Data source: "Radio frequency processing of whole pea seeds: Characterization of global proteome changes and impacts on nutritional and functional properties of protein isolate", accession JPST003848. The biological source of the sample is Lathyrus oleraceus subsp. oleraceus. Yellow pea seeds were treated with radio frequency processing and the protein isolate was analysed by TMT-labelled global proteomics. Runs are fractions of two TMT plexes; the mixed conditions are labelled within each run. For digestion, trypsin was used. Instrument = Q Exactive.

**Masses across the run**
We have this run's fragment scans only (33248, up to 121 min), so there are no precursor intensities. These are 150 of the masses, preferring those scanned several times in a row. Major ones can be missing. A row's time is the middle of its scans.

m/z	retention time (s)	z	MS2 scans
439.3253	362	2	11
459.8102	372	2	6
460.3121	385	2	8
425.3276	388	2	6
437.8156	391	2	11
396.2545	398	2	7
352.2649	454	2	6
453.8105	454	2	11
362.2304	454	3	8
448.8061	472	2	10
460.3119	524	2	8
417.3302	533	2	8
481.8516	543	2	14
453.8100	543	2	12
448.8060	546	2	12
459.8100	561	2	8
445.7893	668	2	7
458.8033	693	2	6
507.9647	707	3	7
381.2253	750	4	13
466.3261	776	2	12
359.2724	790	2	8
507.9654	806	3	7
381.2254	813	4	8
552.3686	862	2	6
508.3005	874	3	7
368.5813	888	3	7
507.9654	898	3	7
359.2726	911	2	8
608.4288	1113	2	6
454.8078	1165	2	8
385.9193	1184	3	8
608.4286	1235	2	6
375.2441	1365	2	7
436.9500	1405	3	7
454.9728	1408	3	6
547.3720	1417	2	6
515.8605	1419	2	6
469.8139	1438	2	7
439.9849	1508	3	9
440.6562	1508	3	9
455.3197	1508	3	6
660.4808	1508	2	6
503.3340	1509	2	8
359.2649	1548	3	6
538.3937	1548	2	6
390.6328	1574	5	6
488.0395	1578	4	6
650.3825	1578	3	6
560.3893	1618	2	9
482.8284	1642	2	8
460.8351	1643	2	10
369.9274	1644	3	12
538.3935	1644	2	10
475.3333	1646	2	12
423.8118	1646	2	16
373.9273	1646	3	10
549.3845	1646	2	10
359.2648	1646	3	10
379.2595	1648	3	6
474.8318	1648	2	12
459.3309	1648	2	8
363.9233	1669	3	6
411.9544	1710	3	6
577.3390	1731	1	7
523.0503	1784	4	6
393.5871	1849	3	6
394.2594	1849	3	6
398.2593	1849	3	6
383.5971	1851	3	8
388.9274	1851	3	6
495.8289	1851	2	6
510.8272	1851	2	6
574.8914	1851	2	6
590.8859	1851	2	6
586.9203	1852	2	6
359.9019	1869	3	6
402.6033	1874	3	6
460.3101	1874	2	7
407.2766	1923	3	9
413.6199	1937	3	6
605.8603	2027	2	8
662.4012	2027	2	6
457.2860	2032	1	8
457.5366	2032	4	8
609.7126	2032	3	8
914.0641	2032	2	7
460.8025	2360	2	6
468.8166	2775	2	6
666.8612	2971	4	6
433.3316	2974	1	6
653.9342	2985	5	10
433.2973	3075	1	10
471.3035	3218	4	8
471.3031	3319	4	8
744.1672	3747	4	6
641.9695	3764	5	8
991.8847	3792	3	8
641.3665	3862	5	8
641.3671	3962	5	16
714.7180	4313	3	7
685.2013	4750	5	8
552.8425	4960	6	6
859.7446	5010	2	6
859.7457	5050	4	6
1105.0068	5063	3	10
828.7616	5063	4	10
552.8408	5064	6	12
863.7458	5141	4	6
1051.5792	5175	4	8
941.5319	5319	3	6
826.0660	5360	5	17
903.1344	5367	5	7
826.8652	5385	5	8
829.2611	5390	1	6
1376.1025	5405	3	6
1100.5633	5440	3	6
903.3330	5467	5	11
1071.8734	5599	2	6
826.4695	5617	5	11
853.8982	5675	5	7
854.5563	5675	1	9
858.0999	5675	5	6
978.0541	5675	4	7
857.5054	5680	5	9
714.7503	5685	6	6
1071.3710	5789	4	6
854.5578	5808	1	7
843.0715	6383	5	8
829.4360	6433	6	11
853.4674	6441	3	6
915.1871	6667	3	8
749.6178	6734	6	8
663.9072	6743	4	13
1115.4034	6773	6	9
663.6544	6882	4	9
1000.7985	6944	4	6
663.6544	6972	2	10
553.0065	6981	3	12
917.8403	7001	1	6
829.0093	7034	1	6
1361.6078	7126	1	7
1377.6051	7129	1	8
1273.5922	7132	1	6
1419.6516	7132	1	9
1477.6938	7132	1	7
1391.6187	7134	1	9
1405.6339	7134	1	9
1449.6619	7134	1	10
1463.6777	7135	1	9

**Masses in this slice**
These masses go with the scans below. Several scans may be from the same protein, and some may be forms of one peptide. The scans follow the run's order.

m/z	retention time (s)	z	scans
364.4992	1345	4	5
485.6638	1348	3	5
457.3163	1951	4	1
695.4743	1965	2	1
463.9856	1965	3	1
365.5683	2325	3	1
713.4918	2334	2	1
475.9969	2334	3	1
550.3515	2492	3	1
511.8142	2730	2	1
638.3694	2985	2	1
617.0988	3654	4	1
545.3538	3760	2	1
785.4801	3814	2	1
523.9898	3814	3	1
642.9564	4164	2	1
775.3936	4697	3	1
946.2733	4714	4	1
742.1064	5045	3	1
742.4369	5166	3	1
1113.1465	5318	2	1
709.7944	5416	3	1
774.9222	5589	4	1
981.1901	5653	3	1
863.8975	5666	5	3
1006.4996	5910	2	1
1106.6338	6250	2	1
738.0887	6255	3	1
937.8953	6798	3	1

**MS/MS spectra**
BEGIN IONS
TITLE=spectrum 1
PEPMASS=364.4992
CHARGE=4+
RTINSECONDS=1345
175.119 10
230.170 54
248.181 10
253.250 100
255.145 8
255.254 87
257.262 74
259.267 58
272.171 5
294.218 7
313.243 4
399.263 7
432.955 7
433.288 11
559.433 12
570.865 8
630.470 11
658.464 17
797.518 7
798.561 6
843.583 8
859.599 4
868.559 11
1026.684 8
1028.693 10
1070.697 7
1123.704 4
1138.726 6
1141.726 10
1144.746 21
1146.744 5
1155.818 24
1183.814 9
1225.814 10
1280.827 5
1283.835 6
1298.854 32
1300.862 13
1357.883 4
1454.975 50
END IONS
Peak identities: y1 +R 175.119; y2 +P 272.171; y5 +PAK(tmt) 797.518; y5++ 399.263; y6 +A 868.559; b1++ +(tmt)-K(tmt) 294.218; b2 +A 658.464; b5 +PAK(tmt) 1183.814; y2-NH3 255.145; a1 559.433; a2 630.470; a5 1155.818; prec 1454.975; whole tag 230.170
Possible identities:
1) (tmt)-K(tmt)APAK(tmt)PR (confidence 90%)
From: H15 domain-containing protein (KIW84_032098, A0A9D5AW65)

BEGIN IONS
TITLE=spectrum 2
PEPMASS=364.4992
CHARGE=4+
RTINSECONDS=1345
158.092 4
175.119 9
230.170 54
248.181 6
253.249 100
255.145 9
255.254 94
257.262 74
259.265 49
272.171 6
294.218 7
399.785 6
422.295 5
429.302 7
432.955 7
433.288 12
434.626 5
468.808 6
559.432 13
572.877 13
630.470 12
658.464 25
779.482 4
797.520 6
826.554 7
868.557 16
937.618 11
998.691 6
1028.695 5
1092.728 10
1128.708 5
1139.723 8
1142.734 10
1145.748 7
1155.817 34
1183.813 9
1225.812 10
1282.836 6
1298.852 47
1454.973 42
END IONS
Same precursor as scan 1 and at about the same time. Shared peaks include scan 1's b1++, b2, b5, y1, y2, y5 and y6.
Peak identities: y1 +R 175.119; y2 +P 272.171; y5 +PAK(tmt) 797.520; y6 +A 868.557; b1++ +(tmt)-K(tmt) 294.218; b2 +A 658.464; b4 +PA 826.554; b5 +K(tmt) 1183.813; y1-NH3 158.092; y2-NH3 255.145; a1 559.432; a2 630.470; a5 1155.817; prec 1454.973; whole tag 230.170
Possible identities:
1) (tmt)-K(tmt)APAK(tmt)PR (confidence 99%)
From: H15 domain-containing protein (KIW84_032098, A0A9D5AW65)

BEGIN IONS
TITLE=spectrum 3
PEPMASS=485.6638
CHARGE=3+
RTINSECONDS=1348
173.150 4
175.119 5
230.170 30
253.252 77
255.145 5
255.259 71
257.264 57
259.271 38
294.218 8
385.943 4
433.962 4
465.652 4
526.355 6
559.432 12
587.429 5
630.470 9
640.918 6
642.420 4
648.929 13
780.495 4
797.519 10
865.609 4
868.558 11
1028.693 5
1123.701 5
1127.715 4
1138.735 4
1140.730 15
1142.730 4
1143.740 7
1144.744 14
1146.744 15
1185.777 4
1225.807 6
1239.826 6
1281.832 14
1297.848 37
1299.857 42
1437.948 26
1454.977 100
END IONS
The same neutral mass as scan 1, in a different charge state and at about the same time. Shared peaks include scan 1's b1++, y1, y5 and y6.
Peak identities: y1 +R 175.119; y5 797.519; y6 +A 868.558; b1 +(tmt)-K(tmt) 587.429; b1++ 294.218; y2-NH3 255.145; y5-NH3 780.495; a1 559.432; a2 630.470; prec 1454.977; whole tag 230.170
Possible identities:
1) (tmt)-K(tmt)APAK(tmt)PR (confidence 90%)
From: H15 domain-containing protein (KIW84_032098, A0A9D5AW65)

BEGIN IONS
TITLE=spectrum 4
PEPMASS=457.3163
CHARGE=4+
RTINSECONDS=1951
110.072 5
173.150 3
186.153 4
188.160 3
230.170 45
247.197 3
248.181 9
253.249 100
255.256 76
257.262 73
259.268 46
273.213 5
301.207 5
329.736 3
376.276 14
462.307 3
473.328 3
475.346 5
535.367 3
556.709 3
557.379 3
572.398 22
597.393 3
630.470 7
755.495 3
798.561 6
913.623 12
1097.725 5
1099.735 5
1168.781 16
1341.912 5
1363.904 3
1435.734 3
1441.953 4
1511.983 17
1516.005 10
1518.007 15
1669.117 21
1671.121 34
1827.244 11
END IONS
Peak identities: y1 +K(tmt) 376.276; y2 +V 475.346; y3 +P 572.398; y7 1168.781; b1 +(tmt)-A 301.207; b2++ +K(tmt) 329.736; a1 273.213; a2 630.470; prec++ 913.623; whole tag 230.170
Possible identities:
1) (tmt)-AK(tmt)PAAK(tmt)PVK(tmt) (confidence 90%)
From: H15 domain-containing protein (KIW84_032098, A0A9D5AW65)

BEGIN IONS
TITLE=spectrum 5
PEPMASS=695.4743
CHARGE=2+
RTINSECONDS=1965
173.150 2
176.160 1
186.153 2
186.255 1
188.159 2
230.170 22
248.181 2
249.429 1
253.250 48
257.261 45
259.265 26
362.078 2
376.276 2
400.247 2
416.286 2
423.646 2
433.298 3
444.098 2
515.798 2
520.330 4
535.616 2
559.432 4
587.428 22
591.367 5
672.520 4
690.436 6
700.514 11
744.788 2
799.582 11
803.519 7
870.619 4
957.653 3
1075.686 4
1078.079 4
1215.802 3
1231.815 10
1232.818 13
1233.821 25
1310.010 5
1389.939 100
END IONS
Peak identities: y1 +K(tmt) 376.276; y2 +G 433.298; y3 +S 520.330; y4 +A 591.367; y5 +V 690.436; y6 +L 803.519; b1 +(tmt)-K(tmt) 587.428; b2 +L 700.514; b3 +V 799.582; b4 +A 870.619; b5 +S 957.653; a1 559.432; a2 672.520; prec 1389.939; whole tag 230.170
Possible identities:
1) (tmt)-K(tmt)LVASGK(tmt) (confidence 99%)
From: H15 domain-containing protein (KIW84_032098, A0A9D5AW65)

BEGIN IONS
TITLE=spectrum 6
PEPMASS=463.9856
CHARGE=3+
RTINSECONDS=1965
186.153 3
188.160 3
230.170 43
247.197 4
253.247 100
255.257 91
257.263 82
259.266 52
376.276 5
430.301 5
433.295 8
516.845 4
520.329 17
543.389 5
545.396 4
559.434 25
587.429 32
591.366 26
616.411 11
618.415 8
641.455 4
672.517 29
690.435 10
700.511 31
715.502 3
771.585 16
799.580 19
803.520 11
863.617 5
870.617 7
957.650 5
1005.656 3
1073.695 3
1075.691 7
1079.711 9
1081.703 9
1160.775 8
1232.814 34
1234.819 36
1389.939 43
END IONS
Same neutral mass as scan 5, at another charge and at about the same time. Shared peaks include that scan's b4, b5, y1, y2, y3, y4, y5 and y6.
Peak identities: y1 +K(tmt) 376.276; y2 +G 433.295; y3 +S 520.329; y4 +A 591.366; y5 +V 690.435; y6 +L 803.520; b1 +(tmt)-K(tmt) 587.429; b2 +L 700.511; b3 +V 799.580; b4 +A 870.617; b5 +S 957.650; a1 559.434; a2 672.517; a3 771.585; prec 1389.939; whole tag 230.170
Possible identities:
1) (tmt)-K(tmt)LVASGK(tmt) (confidence 99%)
From: H15 domain-containing protein (KIW84_032098, A0A9D5AW65)

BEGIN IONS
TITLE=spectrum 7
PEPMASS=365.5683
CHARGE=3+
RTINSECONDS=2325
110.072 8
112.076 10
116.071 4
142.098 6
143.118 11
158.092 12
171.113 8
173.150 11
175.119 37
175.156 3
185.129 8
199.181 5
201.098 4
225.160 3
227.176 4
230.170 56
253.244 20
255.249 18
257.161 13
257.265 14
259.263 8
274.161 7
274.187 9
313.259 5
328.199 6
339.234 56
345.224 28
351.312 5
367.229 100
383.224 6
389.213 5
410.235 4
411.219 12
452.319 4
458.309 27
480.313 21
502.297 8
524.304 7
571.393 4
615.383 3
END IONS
Peak identities: y1 +R 175.119; y2 +V 274.187; y4 +DL 502.297; y5 +L 615.383; b1 +(tmt)-H 367.229; b2 +L 480.313; y1-NH3 158.092; y2-NH3 257.161; a1 339.234; a2 452.319; internal-LL-CO 199.181; internal-LL 227.176; immonium H 110.072; whole tag 230.170
Possible identities:
1) (tmt)-HLLDLVR (confidence 75%)
2) anything else (confidence 25%)
From: Uncharacterized protein (KIW84_031396, A0A9D5B0A0), if the peptide is right

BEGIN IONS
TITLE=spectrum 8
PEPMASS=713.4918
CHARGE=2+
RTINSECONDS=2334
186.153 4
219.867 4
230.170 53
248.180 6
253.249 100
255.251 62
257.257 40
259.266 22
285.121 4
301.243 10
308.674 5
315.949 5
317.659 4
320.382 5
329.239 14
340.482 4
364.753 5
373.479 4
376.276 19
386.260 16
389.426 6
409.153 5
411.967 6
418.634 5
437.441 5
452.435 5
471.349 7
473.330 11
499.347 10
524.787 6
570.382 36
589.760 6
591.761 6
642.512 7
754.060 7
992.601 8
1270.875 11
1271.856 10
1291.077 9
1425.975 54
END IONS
Peak identities: y1 +K(tmt) 376.276; y2 +P 473.330; y3 +P 570.382; b1 +(tmt)-V 329.239; b2 +G 386.260; b3 +I 499.347; a1 301.243; a3 471.349; prec 1425.975; whole tag 230.170
Possible identities:
1) (tmt)-VGIK(tmt)PPK(tmt) (confidence 98%)
From: 26S proteasome regulatory subunit S10B B (KIW84_050505, A0A9D4WJW7)

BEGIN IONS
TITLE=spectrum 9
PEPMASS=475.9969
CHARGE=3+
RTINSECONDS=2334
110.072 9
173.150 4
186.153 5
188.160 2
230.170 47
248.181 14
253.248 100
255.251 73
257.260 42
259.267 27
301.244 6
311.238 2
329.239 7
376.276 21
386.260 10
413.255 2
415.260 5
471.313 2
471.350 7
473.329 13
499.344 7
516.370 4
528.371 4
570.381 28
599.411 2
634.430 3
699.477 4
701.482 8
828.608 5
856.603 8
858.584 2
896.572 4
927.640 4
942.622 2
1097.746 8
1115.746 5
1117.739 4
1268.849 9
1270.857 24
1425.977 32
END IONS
The same neutral mass as scan 8, in a different charge state and at about the same time. The peaks in common include scan 8's b1, b2, b3, y1, y2 and y3.
Peak identities: y1 +K(tmt) 376.276; y2 +P 473.329; y3 +P 570.381; y4 +K(tmt) 927.640; y6 +GI 1097.746; b1 +(tmt)-V 329.239; b2 +G 386.260; b3 +I 499.344; b4 +K(tmt) 856.603; a1 301.244; a3 471.350; a4 828.608; prec 1425.977; internal-GIK(tmt) 528.371; whole tag 230.170
Possible identities:
1) (tmt)-VGIK(tmt)PPK(tmt) (confidence 99%)
From: 26S proteasome regulatory subunit S10B B (KIW84_050505, A0A9D4WJW7)

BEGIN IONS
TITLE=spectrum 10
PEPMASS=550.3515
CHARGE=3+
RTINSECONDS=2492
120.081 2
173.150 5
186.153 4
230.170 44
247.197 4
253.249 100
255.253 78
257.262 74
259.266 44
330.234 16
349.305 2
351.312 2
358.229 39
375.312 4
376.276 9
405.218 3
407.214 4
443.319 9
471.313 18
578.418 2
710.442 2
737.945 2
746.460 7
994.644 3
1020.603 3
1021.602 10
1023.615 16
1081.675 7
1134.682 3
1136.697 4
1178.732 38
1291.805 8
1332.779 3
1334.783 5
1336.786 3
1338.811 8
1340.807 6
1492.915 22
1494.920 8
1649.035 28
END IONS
Peak identities: y1 +K(tmt) 376.276; y4 +NFK(tmt) 994.644; y5 +S 1081.675; y6 +P 1178.732; y7 +L 1291.805; b1 +(tmt)-Q 358.229; b2 +L 471.313; a1 330.234; a2 443.319; prec 1649.035; immonium F 120.081; whole tag 230.170
Possible identities:
1) (tmt)-QLPSNFK(tmt)K(tmt) (confidence 99%)
From: H15 domain-containing protein (KIW84_032098, A0A9D5AW65)

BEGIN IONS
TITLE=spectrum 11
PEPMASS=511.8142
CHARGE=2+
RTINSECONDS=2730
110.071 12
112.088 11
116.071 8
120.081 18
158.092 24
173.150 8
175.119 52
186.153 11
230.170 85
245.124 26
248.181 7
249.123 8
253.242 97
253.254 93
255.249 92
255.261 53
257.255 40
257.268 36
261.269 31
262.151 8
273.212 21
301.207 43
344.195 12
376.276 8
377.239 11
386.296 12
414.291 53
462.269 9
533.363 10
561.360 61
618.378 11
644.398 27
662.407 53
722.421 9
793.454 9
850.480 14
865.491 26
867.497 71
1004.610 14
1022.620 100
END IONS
Peak identities: y1 +R 175.119; y2 +S 262.151; y4 +TV 462.269; y6 +LF 722.421; b1 +(tmt)-A 301.207; b2 +L 414.291; b3 +F 561.360; b4 +T 662.407; y1-NH3 158.092; y2-NH3 245.124; y3-NH3 344.195; b4-H2O 644.398; a1 273.212; a2 386.296; a3 533.363; prec 1022.620; immonium R-NH3 112.088; immonium F 120.081; whole tag 230.170
Possible identities:
1) (tmt)-ALFTVSR (confidence 99%)
From: Phosphoglucomutase, cytoplasmic (PGM1, Q9SM60)

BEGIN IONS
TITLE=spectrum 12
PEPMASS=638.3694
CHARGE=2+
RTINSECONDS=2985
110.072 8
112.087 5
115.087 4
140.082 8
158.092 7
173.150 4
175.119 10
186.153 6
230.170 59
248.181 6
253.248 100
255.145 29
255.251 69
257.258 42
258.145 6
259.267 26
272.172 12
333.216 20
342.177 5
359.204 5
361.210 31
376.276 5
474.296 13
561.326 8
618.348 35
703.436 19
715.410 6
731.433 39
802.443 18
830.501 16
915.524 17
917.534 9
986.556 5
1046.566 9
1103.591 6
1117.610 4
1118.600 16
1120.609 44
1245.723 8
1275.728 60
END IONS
Peak identities: y1 +R 175.119; y2 +P 272.172; y3 +S 359.204; y7 715.410; y8 +S 802.443; y9 +I 915.524; b1 +(tmt)-M 361.210; b2 +I 474.296; b3 +S 561.326; b4 +G 618.348; b5 +L 731.433; b6 +V 830.501; b7 +S 917.534; y1-NH3 158.092; y2-NH3 255.145; y3-NH3 342.177; b8-H2O 986.556; a1 333.216; a5 703.436; prec 1275.728; internal-ISG 258.145; immonium R-NH3 112.087; whole tag 230.170
Possible identities:
1) (tmt)-MISGLVSSPR (confidence 99%)
From: ARM repeat superfamily protein (KIW84_075582, A0A9D4VX26)

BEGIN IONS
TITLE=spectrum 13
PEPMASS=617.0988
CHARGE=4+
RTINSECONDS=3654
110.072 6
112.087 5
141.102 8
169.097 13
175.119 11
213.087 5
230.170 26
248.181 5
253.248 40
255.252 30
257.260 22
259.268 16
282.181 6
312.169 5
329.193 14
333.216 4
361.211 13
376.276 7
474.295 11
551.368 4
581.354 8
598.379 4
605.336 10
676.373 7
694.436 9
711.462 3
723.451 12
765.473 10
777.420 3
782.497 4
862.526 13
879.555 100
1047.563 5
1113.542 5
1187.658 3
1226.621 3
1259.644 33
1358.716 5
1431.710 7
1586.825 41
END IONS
Peak identities: y1 +R 175.119; y3 +PG 329.193; y5 +LR 598.379; y6 +L 711.462; y7 +A 782.497; y8 +P 879.555; b1 +(tmt)-M 361.211; b2 +I 474.295; b3 +M 605.336; b4 +A 676.373; b5 +T 777.420; b7 +NR 1047.563; b9 +PD 1259.644; b10 +V 1358.716; b12 +LD 1586.825; y3-NH3 312.169; y5-NH3 581.354; y6-NH3 694.436; y7-NH3 765.473; y8-NH3 862.526; a1 333.216; internal-PA-CO 141.102; internal-PA 169.097; internal-PD 213.087; internal-PAL 282.181; internal-PALLR 551.368; immonium R-NH3 112.087; whole tag 230.170
Possible identities:
1) (tmt)-MIMATNRPDVLDPALLRPGR (confidence 99%)
From: 26S proteasome regulatory subunit S10B B (KIW84_050505, A0A9D4WJW7)

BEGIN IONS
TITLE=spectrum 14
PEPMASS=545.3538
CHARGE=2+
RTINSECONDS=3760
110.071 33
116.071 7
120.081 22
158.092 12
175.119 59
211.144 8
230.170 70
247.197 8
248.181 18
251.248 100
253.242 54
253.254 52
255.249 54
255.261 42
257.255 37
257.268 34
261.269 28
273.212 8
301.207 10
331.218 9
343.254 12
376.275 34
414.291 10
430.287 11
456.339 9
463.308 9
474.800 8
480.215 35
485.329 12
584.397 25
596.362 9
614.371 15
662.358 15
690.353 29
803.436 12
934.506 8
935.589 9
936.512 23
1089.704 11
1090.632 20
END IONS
Peak identities: y1 +R 175.119; b1 +(tmt)-A 301.207; b2 +L 414.291; b3 +A 485.329; b4 +V 584.397; y1-NH3 158.092; a1 273.212; prec 1089.704; immonium F 120.081; whole tag 230.170
Possible identities:
1) (tmt)-ALAVFALR (confidence 95%)
From: Arogenate dehydratase (KIW84_076070, A0A9D4VVI0)

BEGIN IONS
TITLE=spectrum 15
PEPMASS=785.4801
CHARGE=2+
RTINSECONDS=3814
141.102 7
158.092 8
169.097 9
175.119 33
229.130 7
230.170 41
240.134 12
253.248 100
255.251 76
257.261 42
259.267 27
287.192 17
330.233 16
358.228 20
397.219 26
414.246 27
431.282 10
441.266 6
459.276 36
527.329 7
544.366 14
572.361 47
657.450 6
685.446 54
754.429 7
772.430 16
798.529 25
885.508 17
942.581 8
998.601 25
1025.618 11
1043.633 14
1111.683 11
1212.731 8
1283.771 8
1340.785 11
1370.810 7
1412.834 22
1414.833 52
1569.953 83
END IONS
Peak identities: y1 +R 175.119; y4 +PAA 414.246; y5 +L 527.329; y8 +SGT 772.430; y9 +L 885.508; y10 +L 998.601; y11 +L 1111.683; y12 +T 1212.731; y13 +A 1283.771; b1 +(tmt)-G 287.192; b2 +A 358.228; b3 +T 459.276; b4 +L 572.361; b5 +L 685.446; b6 +L 798.529; b8 +SG 942.581; b9 +T 1043.633; y1-NH3 158.092; y2-NH3 229.130; y4-NH3 397.219; b3-H2O 441.266; b9-H2O 1025.618; a2 330.233; a3 431.282; a4 544.366; a5 657.450; prec 1569.953; internal-PA-CO 141.102; internal-PA 169.097; internal-PAA 240.134; whole tag 230.170
Possible identities:
1) (tmt)-GATLLLSGTLPAAR (confidence 99%)
From: ARM repeat superfamily protein (KIW84_075582, A0A9D4VX26)

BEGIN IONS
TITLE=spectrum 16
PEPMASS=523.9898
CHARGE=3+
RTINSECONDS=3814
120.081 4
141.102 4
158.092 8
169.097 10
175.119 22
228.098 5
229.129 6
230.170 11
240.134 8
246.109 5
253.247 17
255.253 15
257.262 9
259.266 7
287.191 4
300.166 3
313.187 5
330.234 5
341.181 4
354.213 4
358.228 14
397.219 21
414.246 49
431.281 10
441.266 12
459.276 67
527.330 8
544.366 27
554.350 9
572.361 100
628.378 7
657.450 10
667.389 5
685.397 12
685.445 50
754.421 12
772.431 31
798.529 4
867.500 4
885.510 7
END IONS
The same neutral mass as scan 15, in a different charge state and at about the same time. Shared peaks include scan 15's b4, b5, b6, y1, y4, y5, y8 and y9.
Peak identities: y1 +R 175.119; y4 +PAA 414.246; y5 +L 527.330; y6 +T 628.378; y7 +G 685.397; y8 +S 772.431; y9 +L 885.510; b1 +(tmt)-G 287.191; b2 +A 358.228; b3 +T 459.276; b4 +L 572.361; b5 +L 685.445; b6 +L 798.529; y1-NH3 158.092; y2-NH3 229.129; y3-NH3 300.166; y4-NH3 397.219; y7-H2O 667.389; y8-H2O 754.421; y9-H2O 867.500; b3-H2O 441.266; b4-H2O 554.350; a2 330.234; a3 431.281; a4 544.366; a5 657.450; internal-PA-CO 141.102; internal-PA 169.097; internal-SGT-H2O 228.098; internal-PAA 240.134; internal-SGT 246.109; whole tag 230.170
Possible identities:
1) (tmt)-GATLLLSGTLPAAR (confidence 99%)
From: ARM repeat superfamily protein (KIW84_075582, A0A9D4VX26)

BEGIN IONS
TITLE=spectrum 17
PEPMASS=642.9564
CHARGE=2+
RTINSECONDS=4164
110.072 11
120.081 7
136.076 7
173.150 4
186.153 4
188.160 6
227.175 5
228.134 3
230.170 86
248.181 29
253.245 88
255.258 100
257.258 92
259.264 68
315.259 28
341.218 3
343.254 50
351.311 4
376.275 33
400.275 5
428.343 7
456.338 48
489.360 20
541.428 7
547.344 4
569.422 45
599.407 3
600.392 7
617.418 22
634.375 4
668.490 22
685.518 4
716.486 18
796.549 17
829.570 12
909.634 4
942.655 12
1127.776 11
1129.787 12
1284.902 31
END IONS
Peak identities: y1 +K(tmt) 376.275; y2 +I 489.360; y3 +Q 617.418; y4 +V 716.486; y5 +L 829.570; y6 +L 942.655; b1 +(tmt)-L 343.254; b2 +L 456.338; b3 +L 569.422; b4 +V 668.490; b5 +Q 796.549; b6 +I 909.634; y3-H2O 599.407; y3-NH3 600.392; a1 315.259; a2 428.343; a3 541.428; prec 1284.902; internal-LVQ 341.218; whole tag 230.170
Possible identities:
1) (tmt)-LLLVQIK(tmt) (confidence 99%)
From: H15 domain-containing protein (KIW84_032098, A0A9D5AW65)

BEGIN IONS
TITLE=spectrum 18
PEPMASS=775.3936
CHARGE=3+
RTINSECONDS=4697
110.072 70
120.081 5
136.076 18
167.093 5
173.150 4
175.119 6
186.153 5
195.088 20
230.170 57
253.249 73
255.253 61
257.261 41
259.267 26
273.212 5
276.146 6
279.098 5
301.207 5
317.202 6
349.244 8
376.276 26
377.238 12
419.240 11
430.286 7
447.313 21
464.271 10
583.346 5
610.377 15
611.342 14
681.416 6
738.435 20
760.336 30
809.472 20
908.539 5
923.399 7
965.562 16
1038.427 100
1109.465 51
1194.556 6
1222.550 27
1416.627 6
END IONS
Peak identities: y1 +K[+229.1629] 376.276; y2 +A 447.313; y3 +Y 610.377; y4 +A 681.416; y5 +G 738.435; y6 +A 809.472; y7 +V 908.539; y8 +G 965.562; b1 +[+229.1629]-F 377.238; b2 +S 464.271; b3 +F 611.342; b4 +C[+45.9877] 760.336; b5 +Y 923.399; b6 +D 1038.427; b7 +A 1109.465; b8 +L 1222.550; b10 +HG 1416.627; y2-NH3 430.286; a1 349.244; a3 583.346; a8 1194.556; internal-HG-CO 167.093; internal-HG 195.088; internal-YD 279.098; immonium H 110.072; immonium F 120.081; immonium Y 136.076; whole tag 230.170
Possible identities:
1) [+229.1629]-FSFC[+45.9877]YDALHGVAGAYAK[+229.1629] (confidence 90%)
From: Phosphoglucomutase, cytoplasmic (PGM1, Q9SM60)

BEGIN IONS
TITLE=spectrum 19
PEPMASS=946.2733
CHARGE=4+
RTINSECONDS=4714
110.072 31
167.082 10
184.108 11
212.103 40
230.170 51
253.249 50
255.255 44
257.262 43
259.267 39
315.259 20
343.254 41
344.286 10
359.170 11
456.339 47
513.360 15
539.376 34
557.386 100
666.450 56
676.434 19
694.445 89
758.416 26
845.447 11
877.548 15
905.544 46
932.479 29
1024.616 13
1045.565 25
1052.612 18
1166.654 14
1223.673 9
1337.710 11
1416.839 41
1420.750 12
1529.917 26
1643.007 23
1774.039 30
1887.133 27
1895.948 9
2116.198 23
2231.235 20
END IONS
Peak identities: none made
Possible identities: not identified

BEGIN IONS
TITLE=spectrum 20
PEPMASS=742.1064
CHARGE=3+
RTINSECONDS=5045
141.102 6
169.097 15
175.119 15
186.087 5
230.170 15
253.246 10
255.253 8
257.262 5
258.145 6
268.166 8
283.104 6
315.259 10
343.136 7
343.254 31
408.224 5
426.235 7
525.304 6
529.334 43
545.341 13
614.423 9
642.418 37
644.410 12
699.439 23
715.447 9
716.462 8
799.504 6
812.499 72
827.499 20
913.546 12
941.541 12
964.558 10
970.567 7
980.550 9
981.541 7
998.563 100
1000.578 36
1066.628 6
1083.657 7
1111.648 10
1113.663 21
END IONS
Peak identities: y1 +R 175.119; y5 545.341; y6 +V 644.410; y7 +A 715.447; y8 +P 812.499; y9 +T 913.546; y10 +S 1000.578; y11 +L 1113.663; b1 +(tmt)-I 343.254; b2 +W 529.334; b3 +I 642.418; b4 +G 699.439; b5 +Q 827.499; b6 +N 941.541; b7 +G 998.563; b8 +L 1111.648; b7-H2O 980.550; b7-NH3 981.541; a1 315.259; a3 614.423; a5 799.504; a7 970.567; a8 1083.657; internal-PA-CO 141.102; internal-PA 169.097; internal-GQ 186.087; internal-AVS 258.145; internal-PAV 268.166; internal-PAVSA 426.235; internal-PAVSAV 525.304; whole tag 230.170
Possible identities:
1) (tmt)-IWIGQNGLLSTPAVSAVIR (confidence 99%)
From: Phosphoglucomutase, cytoplasmic (PGM1, Q9SM60)

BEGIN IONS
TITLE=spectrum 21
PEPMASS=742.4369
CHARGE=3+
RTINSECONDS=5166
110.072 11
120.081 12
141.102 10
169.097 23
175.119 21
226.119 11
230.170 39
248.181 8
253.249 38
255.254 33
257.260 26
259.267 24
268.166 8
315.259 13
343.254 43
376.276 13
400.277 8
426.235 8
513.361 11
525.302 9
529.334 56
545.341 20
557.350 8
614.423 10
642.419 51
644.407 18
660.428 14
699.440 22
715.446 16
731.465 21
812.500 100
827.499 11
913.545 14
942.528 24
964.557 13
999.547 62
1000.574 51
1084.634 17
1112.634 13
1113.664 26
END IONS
Against scan 20, this peptide measures about 0.99 Da heavier. Recurring here: scan 20's y1, y5, y6, y7, y8, y9, y10 and y11. Moved by the same mass: scan 20's b6 to 942.528, b7 to 999.547, b8 to 1112.634.
Peak identities: y1 +R 175.119; y5 545.341; y6 +V 644.407; y7 +A 715.446; y8 +P 812.500; y9 +T 913.545; y10 +S 1000.574; y11 +L 1113.664; b1 +(tmt)-I 343.254; b2 +W 529.334; b3 +I 642.419; b4 +G 699.440; b5 +Q 827.499; b6 +N(deam) 942.528; b7 +G 999.547; b8 +L 1112.634; a1 315.259; a3 614.423; a8 1084.634; internal-PA-CO 141.102; internal-PA 169.097; internal-PAV 268.166; internal-PAVSA 426.235; internal-PAVSAV 525.302; whole tag 230.170
Possible identities:
1) (tmt)-IWIGQN(deam)GLLSTPAVSAVIR (confidence 99%)
From: Phosphoglucomutase, cytoplasmic (PGM1, Q9SM60)

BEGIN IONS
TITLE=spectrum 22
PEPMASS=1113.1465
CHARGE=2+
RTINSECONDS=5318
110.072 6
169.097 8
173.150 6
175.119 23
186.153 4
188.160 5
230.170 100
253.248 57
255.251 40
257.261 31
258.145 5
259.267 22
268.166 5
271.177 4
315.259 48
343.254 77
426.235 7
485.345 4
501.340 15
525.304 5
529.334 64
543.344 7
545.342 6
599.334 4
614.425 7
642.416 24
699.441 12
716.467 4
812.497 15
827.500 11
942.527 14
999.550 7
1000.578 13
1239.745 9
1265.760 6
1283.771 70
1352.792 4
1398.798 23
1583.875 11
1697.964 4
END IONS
The same neutral mass as scan 21, at another charge, but 3 min later. The peaks in common include scan 21's b4, b5, b6, b7, y1, y5, y8 and y10.
Peak identities: y1 +R 175.119; y5 545.342; y8 +PAV 812.497; y10 +ST 1000.578; y13 +GLL 1283.771; y14 +N(deam) 1398.798; y16 +GQ 1583.875; b1 +(tmt)-I 343.254; b2 +W 529.334; b3 +I 642.416; b4 +G 699.441; b5 +Q 827.500; b6 +N(deam) 942.527; b7 +G 999.550; y2-NH3 271.177; y13-H2O 1265.760; a1 315.259; a2 501.340; a3 614.425; internal-PA 169.097; internal-AVS 258.145; internal-PAV 268.166; internal-PAVSA 426.235; internal-PAVSAV 525.304; whole tag 230.170
Possible identities:
1) (tmt)-IWIGQN(deam)GLLSTPAVSAVIR (confidence 99%)
From: Phosphoglucomutase, cytoplasmic (PGM1, Q9SM60)

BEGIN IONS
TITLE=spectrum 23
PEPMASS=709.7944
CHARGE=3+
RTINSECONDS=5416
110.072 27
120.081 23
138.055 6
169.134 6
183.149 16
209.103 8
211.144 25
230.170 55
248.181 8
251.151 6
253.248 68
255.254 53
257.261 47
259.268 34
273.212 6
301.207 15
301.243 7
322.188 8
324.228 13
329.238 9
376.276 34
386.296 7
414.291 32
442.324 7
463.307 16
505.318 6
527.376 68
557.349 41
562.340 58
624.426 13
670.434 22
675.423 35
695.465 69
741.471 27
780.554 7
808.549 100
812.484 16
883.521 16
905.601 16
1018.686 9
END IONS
Peak identities: y1 +K(tmt) 376.276; y2 +E 505.318; y3 +G 562.340; y4 +L 675.423; y5 +H 812.484; y6 +A 883.521; b1 +(tmt)-A 301.207; b2 +L 414.291; b3 +L 527.376; b4 +P 624.426; b5 +A 695.465; b6 +L 808.549; b7 +P 905.601; b8 +L 1018.686; a1 273.212; a2 386.296; a6 780.554; internal-LP-CO 183.149; internal-AH 209.103; internal-LP 211.144; internal-HL 251.151; internal-IAH 322.188; internal-LLP 324.228; immonium H 110.072; whole tag 230.170
Possible identities:
1) (tmt)-ALLPALPLLIAHLGEK(tmt) (confidence 99%)
From: Importin subunit alpha (KIW84_061923, A0A9D4W6C8)

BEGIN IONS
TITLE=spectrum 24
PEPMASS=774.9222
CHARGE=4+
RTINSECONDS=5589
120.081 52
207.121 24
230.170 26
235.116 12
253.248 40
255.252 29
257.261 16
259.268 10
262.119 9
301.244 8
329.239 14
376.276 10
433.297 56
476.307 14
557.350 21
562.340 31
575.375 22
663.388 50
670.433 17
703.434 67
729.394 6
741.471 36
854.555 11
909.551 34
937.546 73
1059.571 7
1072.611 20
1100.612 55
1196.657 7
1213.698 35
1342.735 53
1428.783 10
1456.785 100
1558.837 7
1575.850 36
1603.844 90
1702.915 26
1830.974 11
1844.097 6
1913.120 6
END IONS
Peak identities: y1 +K(tmt) 376.276; y2 +G 433.297; y3 +E 562.340; y4 +T 663.388; b1 +(tmt)-V 329.239; b2 +F 476.307; b3 +V 575.375; b4 +Q 703.434; b6 +PH 937.546; b7 +Y 1100.612; b8 +L 1213.698; b9 +E 1342.735; b10 +N 1456.785; b11 +F 1603.844; b12 +V 1702.915; b13 +Q 1830.974; b8-NH3 1196.657; a1 301.244; a6 909.551; a7 1072.611; a10 1428.783; a11 1575.850; internal-NF 262.119; immonium F 120.081; whole tag 230.170
Possible identities:
1) (tmt)-VFVQPHYLENFVQASFNALTEGK(tmt) (confidence 99%)
From: Phosphoglucomutase, cytoplasmic (PGM1, Q9SM60)

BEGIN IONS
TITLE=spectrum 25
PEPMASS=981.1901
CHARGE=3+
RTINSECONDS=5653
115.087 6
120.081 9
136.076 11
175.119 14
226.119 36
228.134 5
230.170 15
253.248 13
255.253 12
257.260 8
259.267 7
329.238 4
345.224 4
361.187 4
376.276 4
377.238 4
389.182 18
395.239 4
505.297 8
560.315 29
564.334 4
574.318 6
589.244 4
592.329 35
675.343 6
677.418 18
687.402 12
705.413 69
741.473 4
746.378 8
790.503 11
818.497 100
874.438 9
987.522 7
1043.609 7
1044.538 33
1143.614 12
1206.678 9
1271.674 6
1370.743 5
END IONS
Peak identities: y1 +R 175.119; y3 +AV 345.224; y5 +SQ 560.315; y6 +D 675.343; y7 +A 746.378; y8 +Q 874.438; y9 +L 987.522; y10 +G 1044.538; y11 +V 1143.614; y12 +Q 1271.674; y13 +V 1370.743; b1 +(tmt)-F 377.238; b3 +GA 505.297; b4 +S 592.329; b5 +L 705.413; b6 +I 818.497; b8 +PQ 1043.609; b9 +Y 1206.678; b4-H2O 574.318; b5-H2O 687.402; a4 564.334; a5 677.418; a6 790.503; internal-PQ 226.119; internal-VQ 228.134; internal-PQY 389.182; immonium F 120.081; immonium Y 136.076; whole tag 230.170
Possible identities:
1) (tmt)-FGASLIPQYMSFVQVGLQADSQAVR (confidence 99%)
From: ARM repeat superfamily protein (KIW84_075582, A0A9D4VX26)

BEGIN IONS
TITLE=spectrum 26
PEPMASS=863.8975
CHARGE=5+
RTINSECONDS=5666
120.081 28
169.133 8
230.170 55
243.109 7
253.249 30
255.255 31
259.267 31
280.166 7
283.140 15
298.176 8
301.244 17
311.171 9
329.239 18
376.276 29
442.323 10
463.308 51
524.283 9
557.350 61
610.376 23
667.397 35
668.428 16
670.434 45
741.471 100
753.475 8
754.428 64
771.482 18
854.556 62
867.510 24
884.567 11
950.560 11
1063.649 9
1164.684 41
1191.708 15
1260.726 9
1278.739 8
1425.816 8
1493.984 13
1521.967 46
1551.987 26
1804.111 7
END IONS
Peak identities: none made
Possible identities: no confident match
Some peaks fit a peptide that may have been co-isolated: (tmt)-VLDLTIPVNK(tmt)PGQLQSFLLSGTQNQPSLLSGFSK(tmt), charge 5, m/z 863.70; its peaks: y1 376.276; b2 442.323; y2 463.308; b3 557.350; y3 610.376; y4 667.397; b4 670.434; y5 754.428; b5 771.482; y6 867.510; b6 884.567; y9 1164.684; b10 1551.987

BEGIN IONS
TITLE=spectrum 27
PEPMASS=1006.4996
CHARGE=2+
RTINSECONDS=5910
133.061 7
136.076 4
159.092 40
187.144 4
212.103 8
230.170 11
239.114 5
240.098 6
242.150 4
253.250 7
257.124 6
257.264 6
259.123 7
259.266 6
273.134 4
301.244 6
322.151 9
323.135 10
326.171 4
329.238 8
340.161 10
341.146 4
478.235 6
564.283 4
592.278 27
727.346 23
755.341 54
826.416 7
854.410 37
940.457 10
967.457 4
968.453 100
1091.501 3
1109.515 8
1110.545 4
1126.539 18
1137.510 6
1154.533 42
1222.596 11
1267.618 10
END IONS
Peak identities: y1 +N 133.061; b1 +[+229.1629]-V 329.238; b2 +C[+45.9877] 478.235; b3 +N 592.278; b4 +Y 755.341; b5 +V 854.410; b6 +N 968.453; b7 +W 1154.533; b8 +I 1267.618; y3-H2O 257.124; b7-NH3 1137.510; a1 301.244; a3 564.283; a4 727.346; a5 826.416; a6 940.457; a7 1126.539; internal-IQ 242.150; immonium Y 136.076; immonium W 159.092; whole tag 230.170
Possible identities:
1) [+229.1629]-VC[+45.9877]NYVNWIQQTIAAN (confidence 90%)
From: Trypsin (P00761, Sus scrofa), a common contaminant

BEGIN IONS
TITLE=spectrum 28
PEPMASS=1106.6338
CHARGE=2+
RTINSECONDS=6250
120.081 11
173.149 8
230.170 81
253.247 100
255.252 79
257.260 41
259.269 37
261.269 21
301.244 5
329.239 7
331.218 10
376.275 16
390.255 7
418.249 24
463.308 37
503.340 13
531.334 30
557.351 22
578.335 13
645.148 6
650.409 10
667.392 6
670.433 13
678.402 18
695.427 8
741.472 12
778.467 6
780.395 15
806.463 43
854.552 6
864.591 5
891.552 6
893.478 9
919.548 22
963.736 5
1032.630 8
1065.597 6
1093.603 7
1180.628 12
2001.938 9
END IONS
Peak identities: y1 +K(tmt) 376.275; y2 +S 463.308; y3 +D 578.335; y5 +SD 780.395; y6 +I 893.478; y8 +SI 1093.603; y9 +S 1180.628; b1 +(tmt)-T 331.218; b2 +S 418.249; b3 +L 531.334; b4 +F 678.402; b5 +Q 806.463; b6 +L 919.548; b7 +L 1032.630; a2 390.255; a3 503.340; a4 650.409; a5 778.467; a6 891.552; immonium F 120.081; whole tag 230.170
Possible identities:
1) (tmt)-TSLFQLLSSIISDDSK(tmt) (confidence 99%)
From: ARM repeat superfamily protein (KIW84_075582, A0A9D4VX26)

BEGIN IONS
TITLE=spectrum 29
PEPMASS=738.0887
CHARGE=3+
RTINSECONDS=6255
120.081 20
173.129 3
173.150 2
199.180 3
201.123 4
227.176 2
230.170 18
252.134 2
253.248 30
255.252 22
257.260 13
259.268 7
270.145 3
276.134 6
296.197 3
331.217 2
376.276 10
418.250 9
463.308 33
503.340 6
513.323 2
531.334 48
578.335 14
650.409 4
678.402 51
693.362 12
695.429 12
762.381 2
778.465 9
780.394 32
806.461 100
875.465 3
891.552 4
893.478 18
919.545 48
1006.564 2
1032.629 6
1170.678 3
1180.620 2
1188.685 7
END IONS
The same neutral mass as scan 28, in a different charge state and at about the same time. The peaks in common include that scan's b6, b7, y1, y2, y3, y5, y6 and y9.
Peak identities: y1 +K(tmt) 376.276; y2 +S 463.308; y3 +D 578.335; y4 +D 693.362; y5 +S 780.394; y6 +I 893.478; y7 +I 1006.564; y9 +SS 1180.620; b1 +(tmt)-T 331.217; b2 +S 418.250; b3 +L 531.334; b4 +F 678.402; b5 +Q 806.461; b6 +L 919.545; b7 +L 1032.629; y5-H2O 762.381; y6-H2O 875.465; b3-H2O 513.323; b9-H2O 1188.685; a3 503.340; a4 650.409; a5 778.465; a6 891.552; internal-SL-CO 173.129; internal-LL-CO 199.180; internal-SL 201.123; internal-LL 227.176; internal-FQ 276.134; immonium F 120.081; whole tag 230.170
Possible identities:
1) (tmt)-TSLFQLLSSIISDDSK(tmt) (confidence 99%)
From: ARM repeat superfamily protein (KIW84_075582, A0A9D4VX26)

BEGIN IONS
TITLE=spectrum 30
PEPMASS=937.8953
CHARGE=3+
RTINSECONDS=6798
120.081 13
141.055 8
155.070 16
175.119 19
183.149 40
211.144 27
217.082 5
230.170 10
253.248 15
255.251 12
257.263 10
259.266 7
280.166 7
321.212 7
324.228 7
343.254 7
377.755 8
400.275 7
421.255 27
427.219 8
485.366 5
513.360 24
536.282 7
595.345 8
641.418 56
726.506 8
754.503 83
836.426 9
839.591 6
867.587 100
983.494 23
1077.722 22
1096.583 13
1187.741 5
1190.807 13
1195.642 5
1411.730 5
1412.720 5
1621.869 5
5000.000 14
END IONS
Peak identities: y1 +R 175.119; y3 +FV 421.255; y4 +D 536.282; y7 +SNV 836.426; y8 +F 983.494; y9 +L 1096.583; y10 +V 1195.642; y12 +SE 1411.730; y14 +PI 1621.869; b1 +(tmt)-L 343.254; b2 +G 400.275; b3 +I 513.360; b4 +Q 641.418; b5 +L 754.503; b6 +L 867.587; b8 +PL 1077.722; b9 +L 1190.807; a3 485.366; a5 726.506; a6 839.591; internal-LP-CO 183.149; internal-LP 211.144; internal-SE 217.082; internal-LLP 324.228; internal-PISE 427.219; immonium F 120.081; whole tag 230.170
Possible identities:
1) (tmt)-LGIQLLPLLPISEVLFSNVDFVR (confidence 99%)
From: glucan endo-1,3-beta-D-glucosidase (KIW84_011601, A0A9D5GVE3)

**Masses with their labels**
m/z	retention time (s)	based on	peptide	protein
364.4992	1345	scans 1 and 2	(tmt)-K(tmt)APAK(tmt)PR	H15 domain-containing protein (A0A9D5AW65)
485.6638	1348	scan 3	(tmt)-K(tmt)APAK(tmt)PR	H15 domain-containing protein (A0A9D5AW65)
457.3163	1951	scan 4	(tmt)-AK(tmt)PAAK(tmt)PVK(tmt)	H15 domain-containing protein (A0A9D5AW65)
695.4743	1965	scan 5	(tmt)-K(tmt)LVASGK(tmt)	H15 domain-containing protein (A0A9D5AW65)
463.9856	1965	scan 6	(tmt)-K(tmt)LVASGK(tmt)	H15 domain-containing protein (A0A9D5AW65)
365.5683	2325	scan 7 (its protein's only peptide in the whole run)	(tmt)-HLLDLVR (uncertain)	Uncharacterized protein (A0A9D5B0A0), if the peptide is right (rests on one peptide)
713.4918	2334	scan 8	(tmt)-VGIK(tmt)PPK(tmt)	26S proteasome regulatory subunit S10B B (A0A9D4WJW7)
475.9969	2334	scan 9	(tmt)-VGIK(tmt)PPK(tmt)	26S proteasome regulatory subunit S10B B (A0A9D4WJW7)
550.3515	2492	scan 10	(tmt)-QLPSNFK(tmt)K(tmt)	H15 domain-containing protein (A0A9D5AW65)
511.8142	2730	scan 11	(tmt)-ALFTVSR	PGM1
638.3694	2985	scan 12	(tmt)-MISGLVSSPR	ARM repeat superfamily protein (A0A9D4VX26)
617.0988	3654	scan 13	(tmt)-MIMATNRPDVLDPALLRPGR	26S proteasome regulatory subunit S10B B (A0A9D4WJW7)
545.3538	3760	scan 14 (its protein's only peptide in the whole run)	(tmt)-ALAVFALR	Arogenate dehydratase (A0A9D4VVI0) (rests on one peptide)
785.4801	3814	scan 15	(tmt)-GATLLLSGTLPAAR	ARM repeat superfamily protein (A0A9D4VX26)
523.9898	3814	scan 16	(tmt)-GATLLLSGTLPAAR	ARM repeat superfamily protein (A0A9D4VX26)
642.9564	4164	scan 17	(tmt)-LLLVQIK(tmt)	H15 domain-containing protein (A0A9D5AW65)
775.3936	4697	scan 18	[+229.1629]-FSFC[+45.9877]YDALHGVAGAYAK[+229.1629]	PGM1
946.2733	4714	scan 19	not assigned	-
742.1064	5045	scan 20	(tmt)-IWIGQNGLLSTPAVSAVIR	PGM1
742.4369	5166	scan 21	(tmt)-IWIGQN(deam)GLLSTPAVSAVIR	PGM1
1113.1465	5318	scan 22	(tmt)-IWIGQN(deam)GLLSTPAVSAVIR	PGM1
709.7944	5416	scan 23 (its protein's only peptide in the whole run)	(tmt)-ALLPALPLLIAHLGEK(tmt)	Importin subunit alpha (A0A9D4W6C8) (rests on one peptide)
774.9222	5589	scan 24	(tmt)-VFVQPHYLENFVQASFNALTEGK(tmt)	PGM1
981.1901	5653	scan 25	(tmt)-FGASLIPQYMSFVQVGLQADSQAVR	ARM repeat superfamily protein (A0A9D4VX26)
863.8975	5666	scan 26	not assigned	-
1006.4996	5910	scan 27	[+229.1629]-VC[+45.9877]NYVNWIQQTIAAN	Trypsin (P00761) of Sus scrofa, a contaminant
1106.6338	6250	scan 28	(tmt)-TSLFQLLSSIISDDSK(tmt)	ARM repeat superfamily protein (A0A9D4VX26)
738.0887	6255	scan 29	(tmt)-TSLFQLLSSIISDDSK(tmt)	ARM repeat superfamily protein (A0A9D4VX26)
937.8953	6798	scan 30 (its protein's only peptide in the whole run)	(tmt)-LGIQLLPLLPISEVLFSNVDFVR	glucan endo-1,3-beta-D-glucosidase (A0A9D5GVE3) (rests on one peptide)

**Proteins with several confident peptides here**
- Scans 1, 2, 3, 4, 5, 6, 10 and 17: 5 peptides of H15 domain-containing protein (KIW84_032098, A0A9D5AW65). These scans cover residues 50-56, 93-114 and 193-201 of its 298 residues.
- Scans 8, 9 and 13: 2 peptides of 26S proteasome regulatory subunit S10B B (KIW84_050505, A0A9D4WJW7). These scans cover residues 167-173 and 280-299 of its 398 residues.
- Scans 11, 18, 20, 21, 22 and 24: 4 peptides of Phosphoglucomutase, cytoplasmic (PGM1, Q9SM60). These scans cover residues 2-8, 30-52, 87-105 and 223-239 of its 582 residues.
- Scans 12, 15, 16, 25, 28 and 29: 4 peptides of ARM repeat superfamily protein (KIW84_075582, A0A9D4VX26). These scans cover residues 67-91, 246-261, 329-342 and 427-436 of its 527 residues.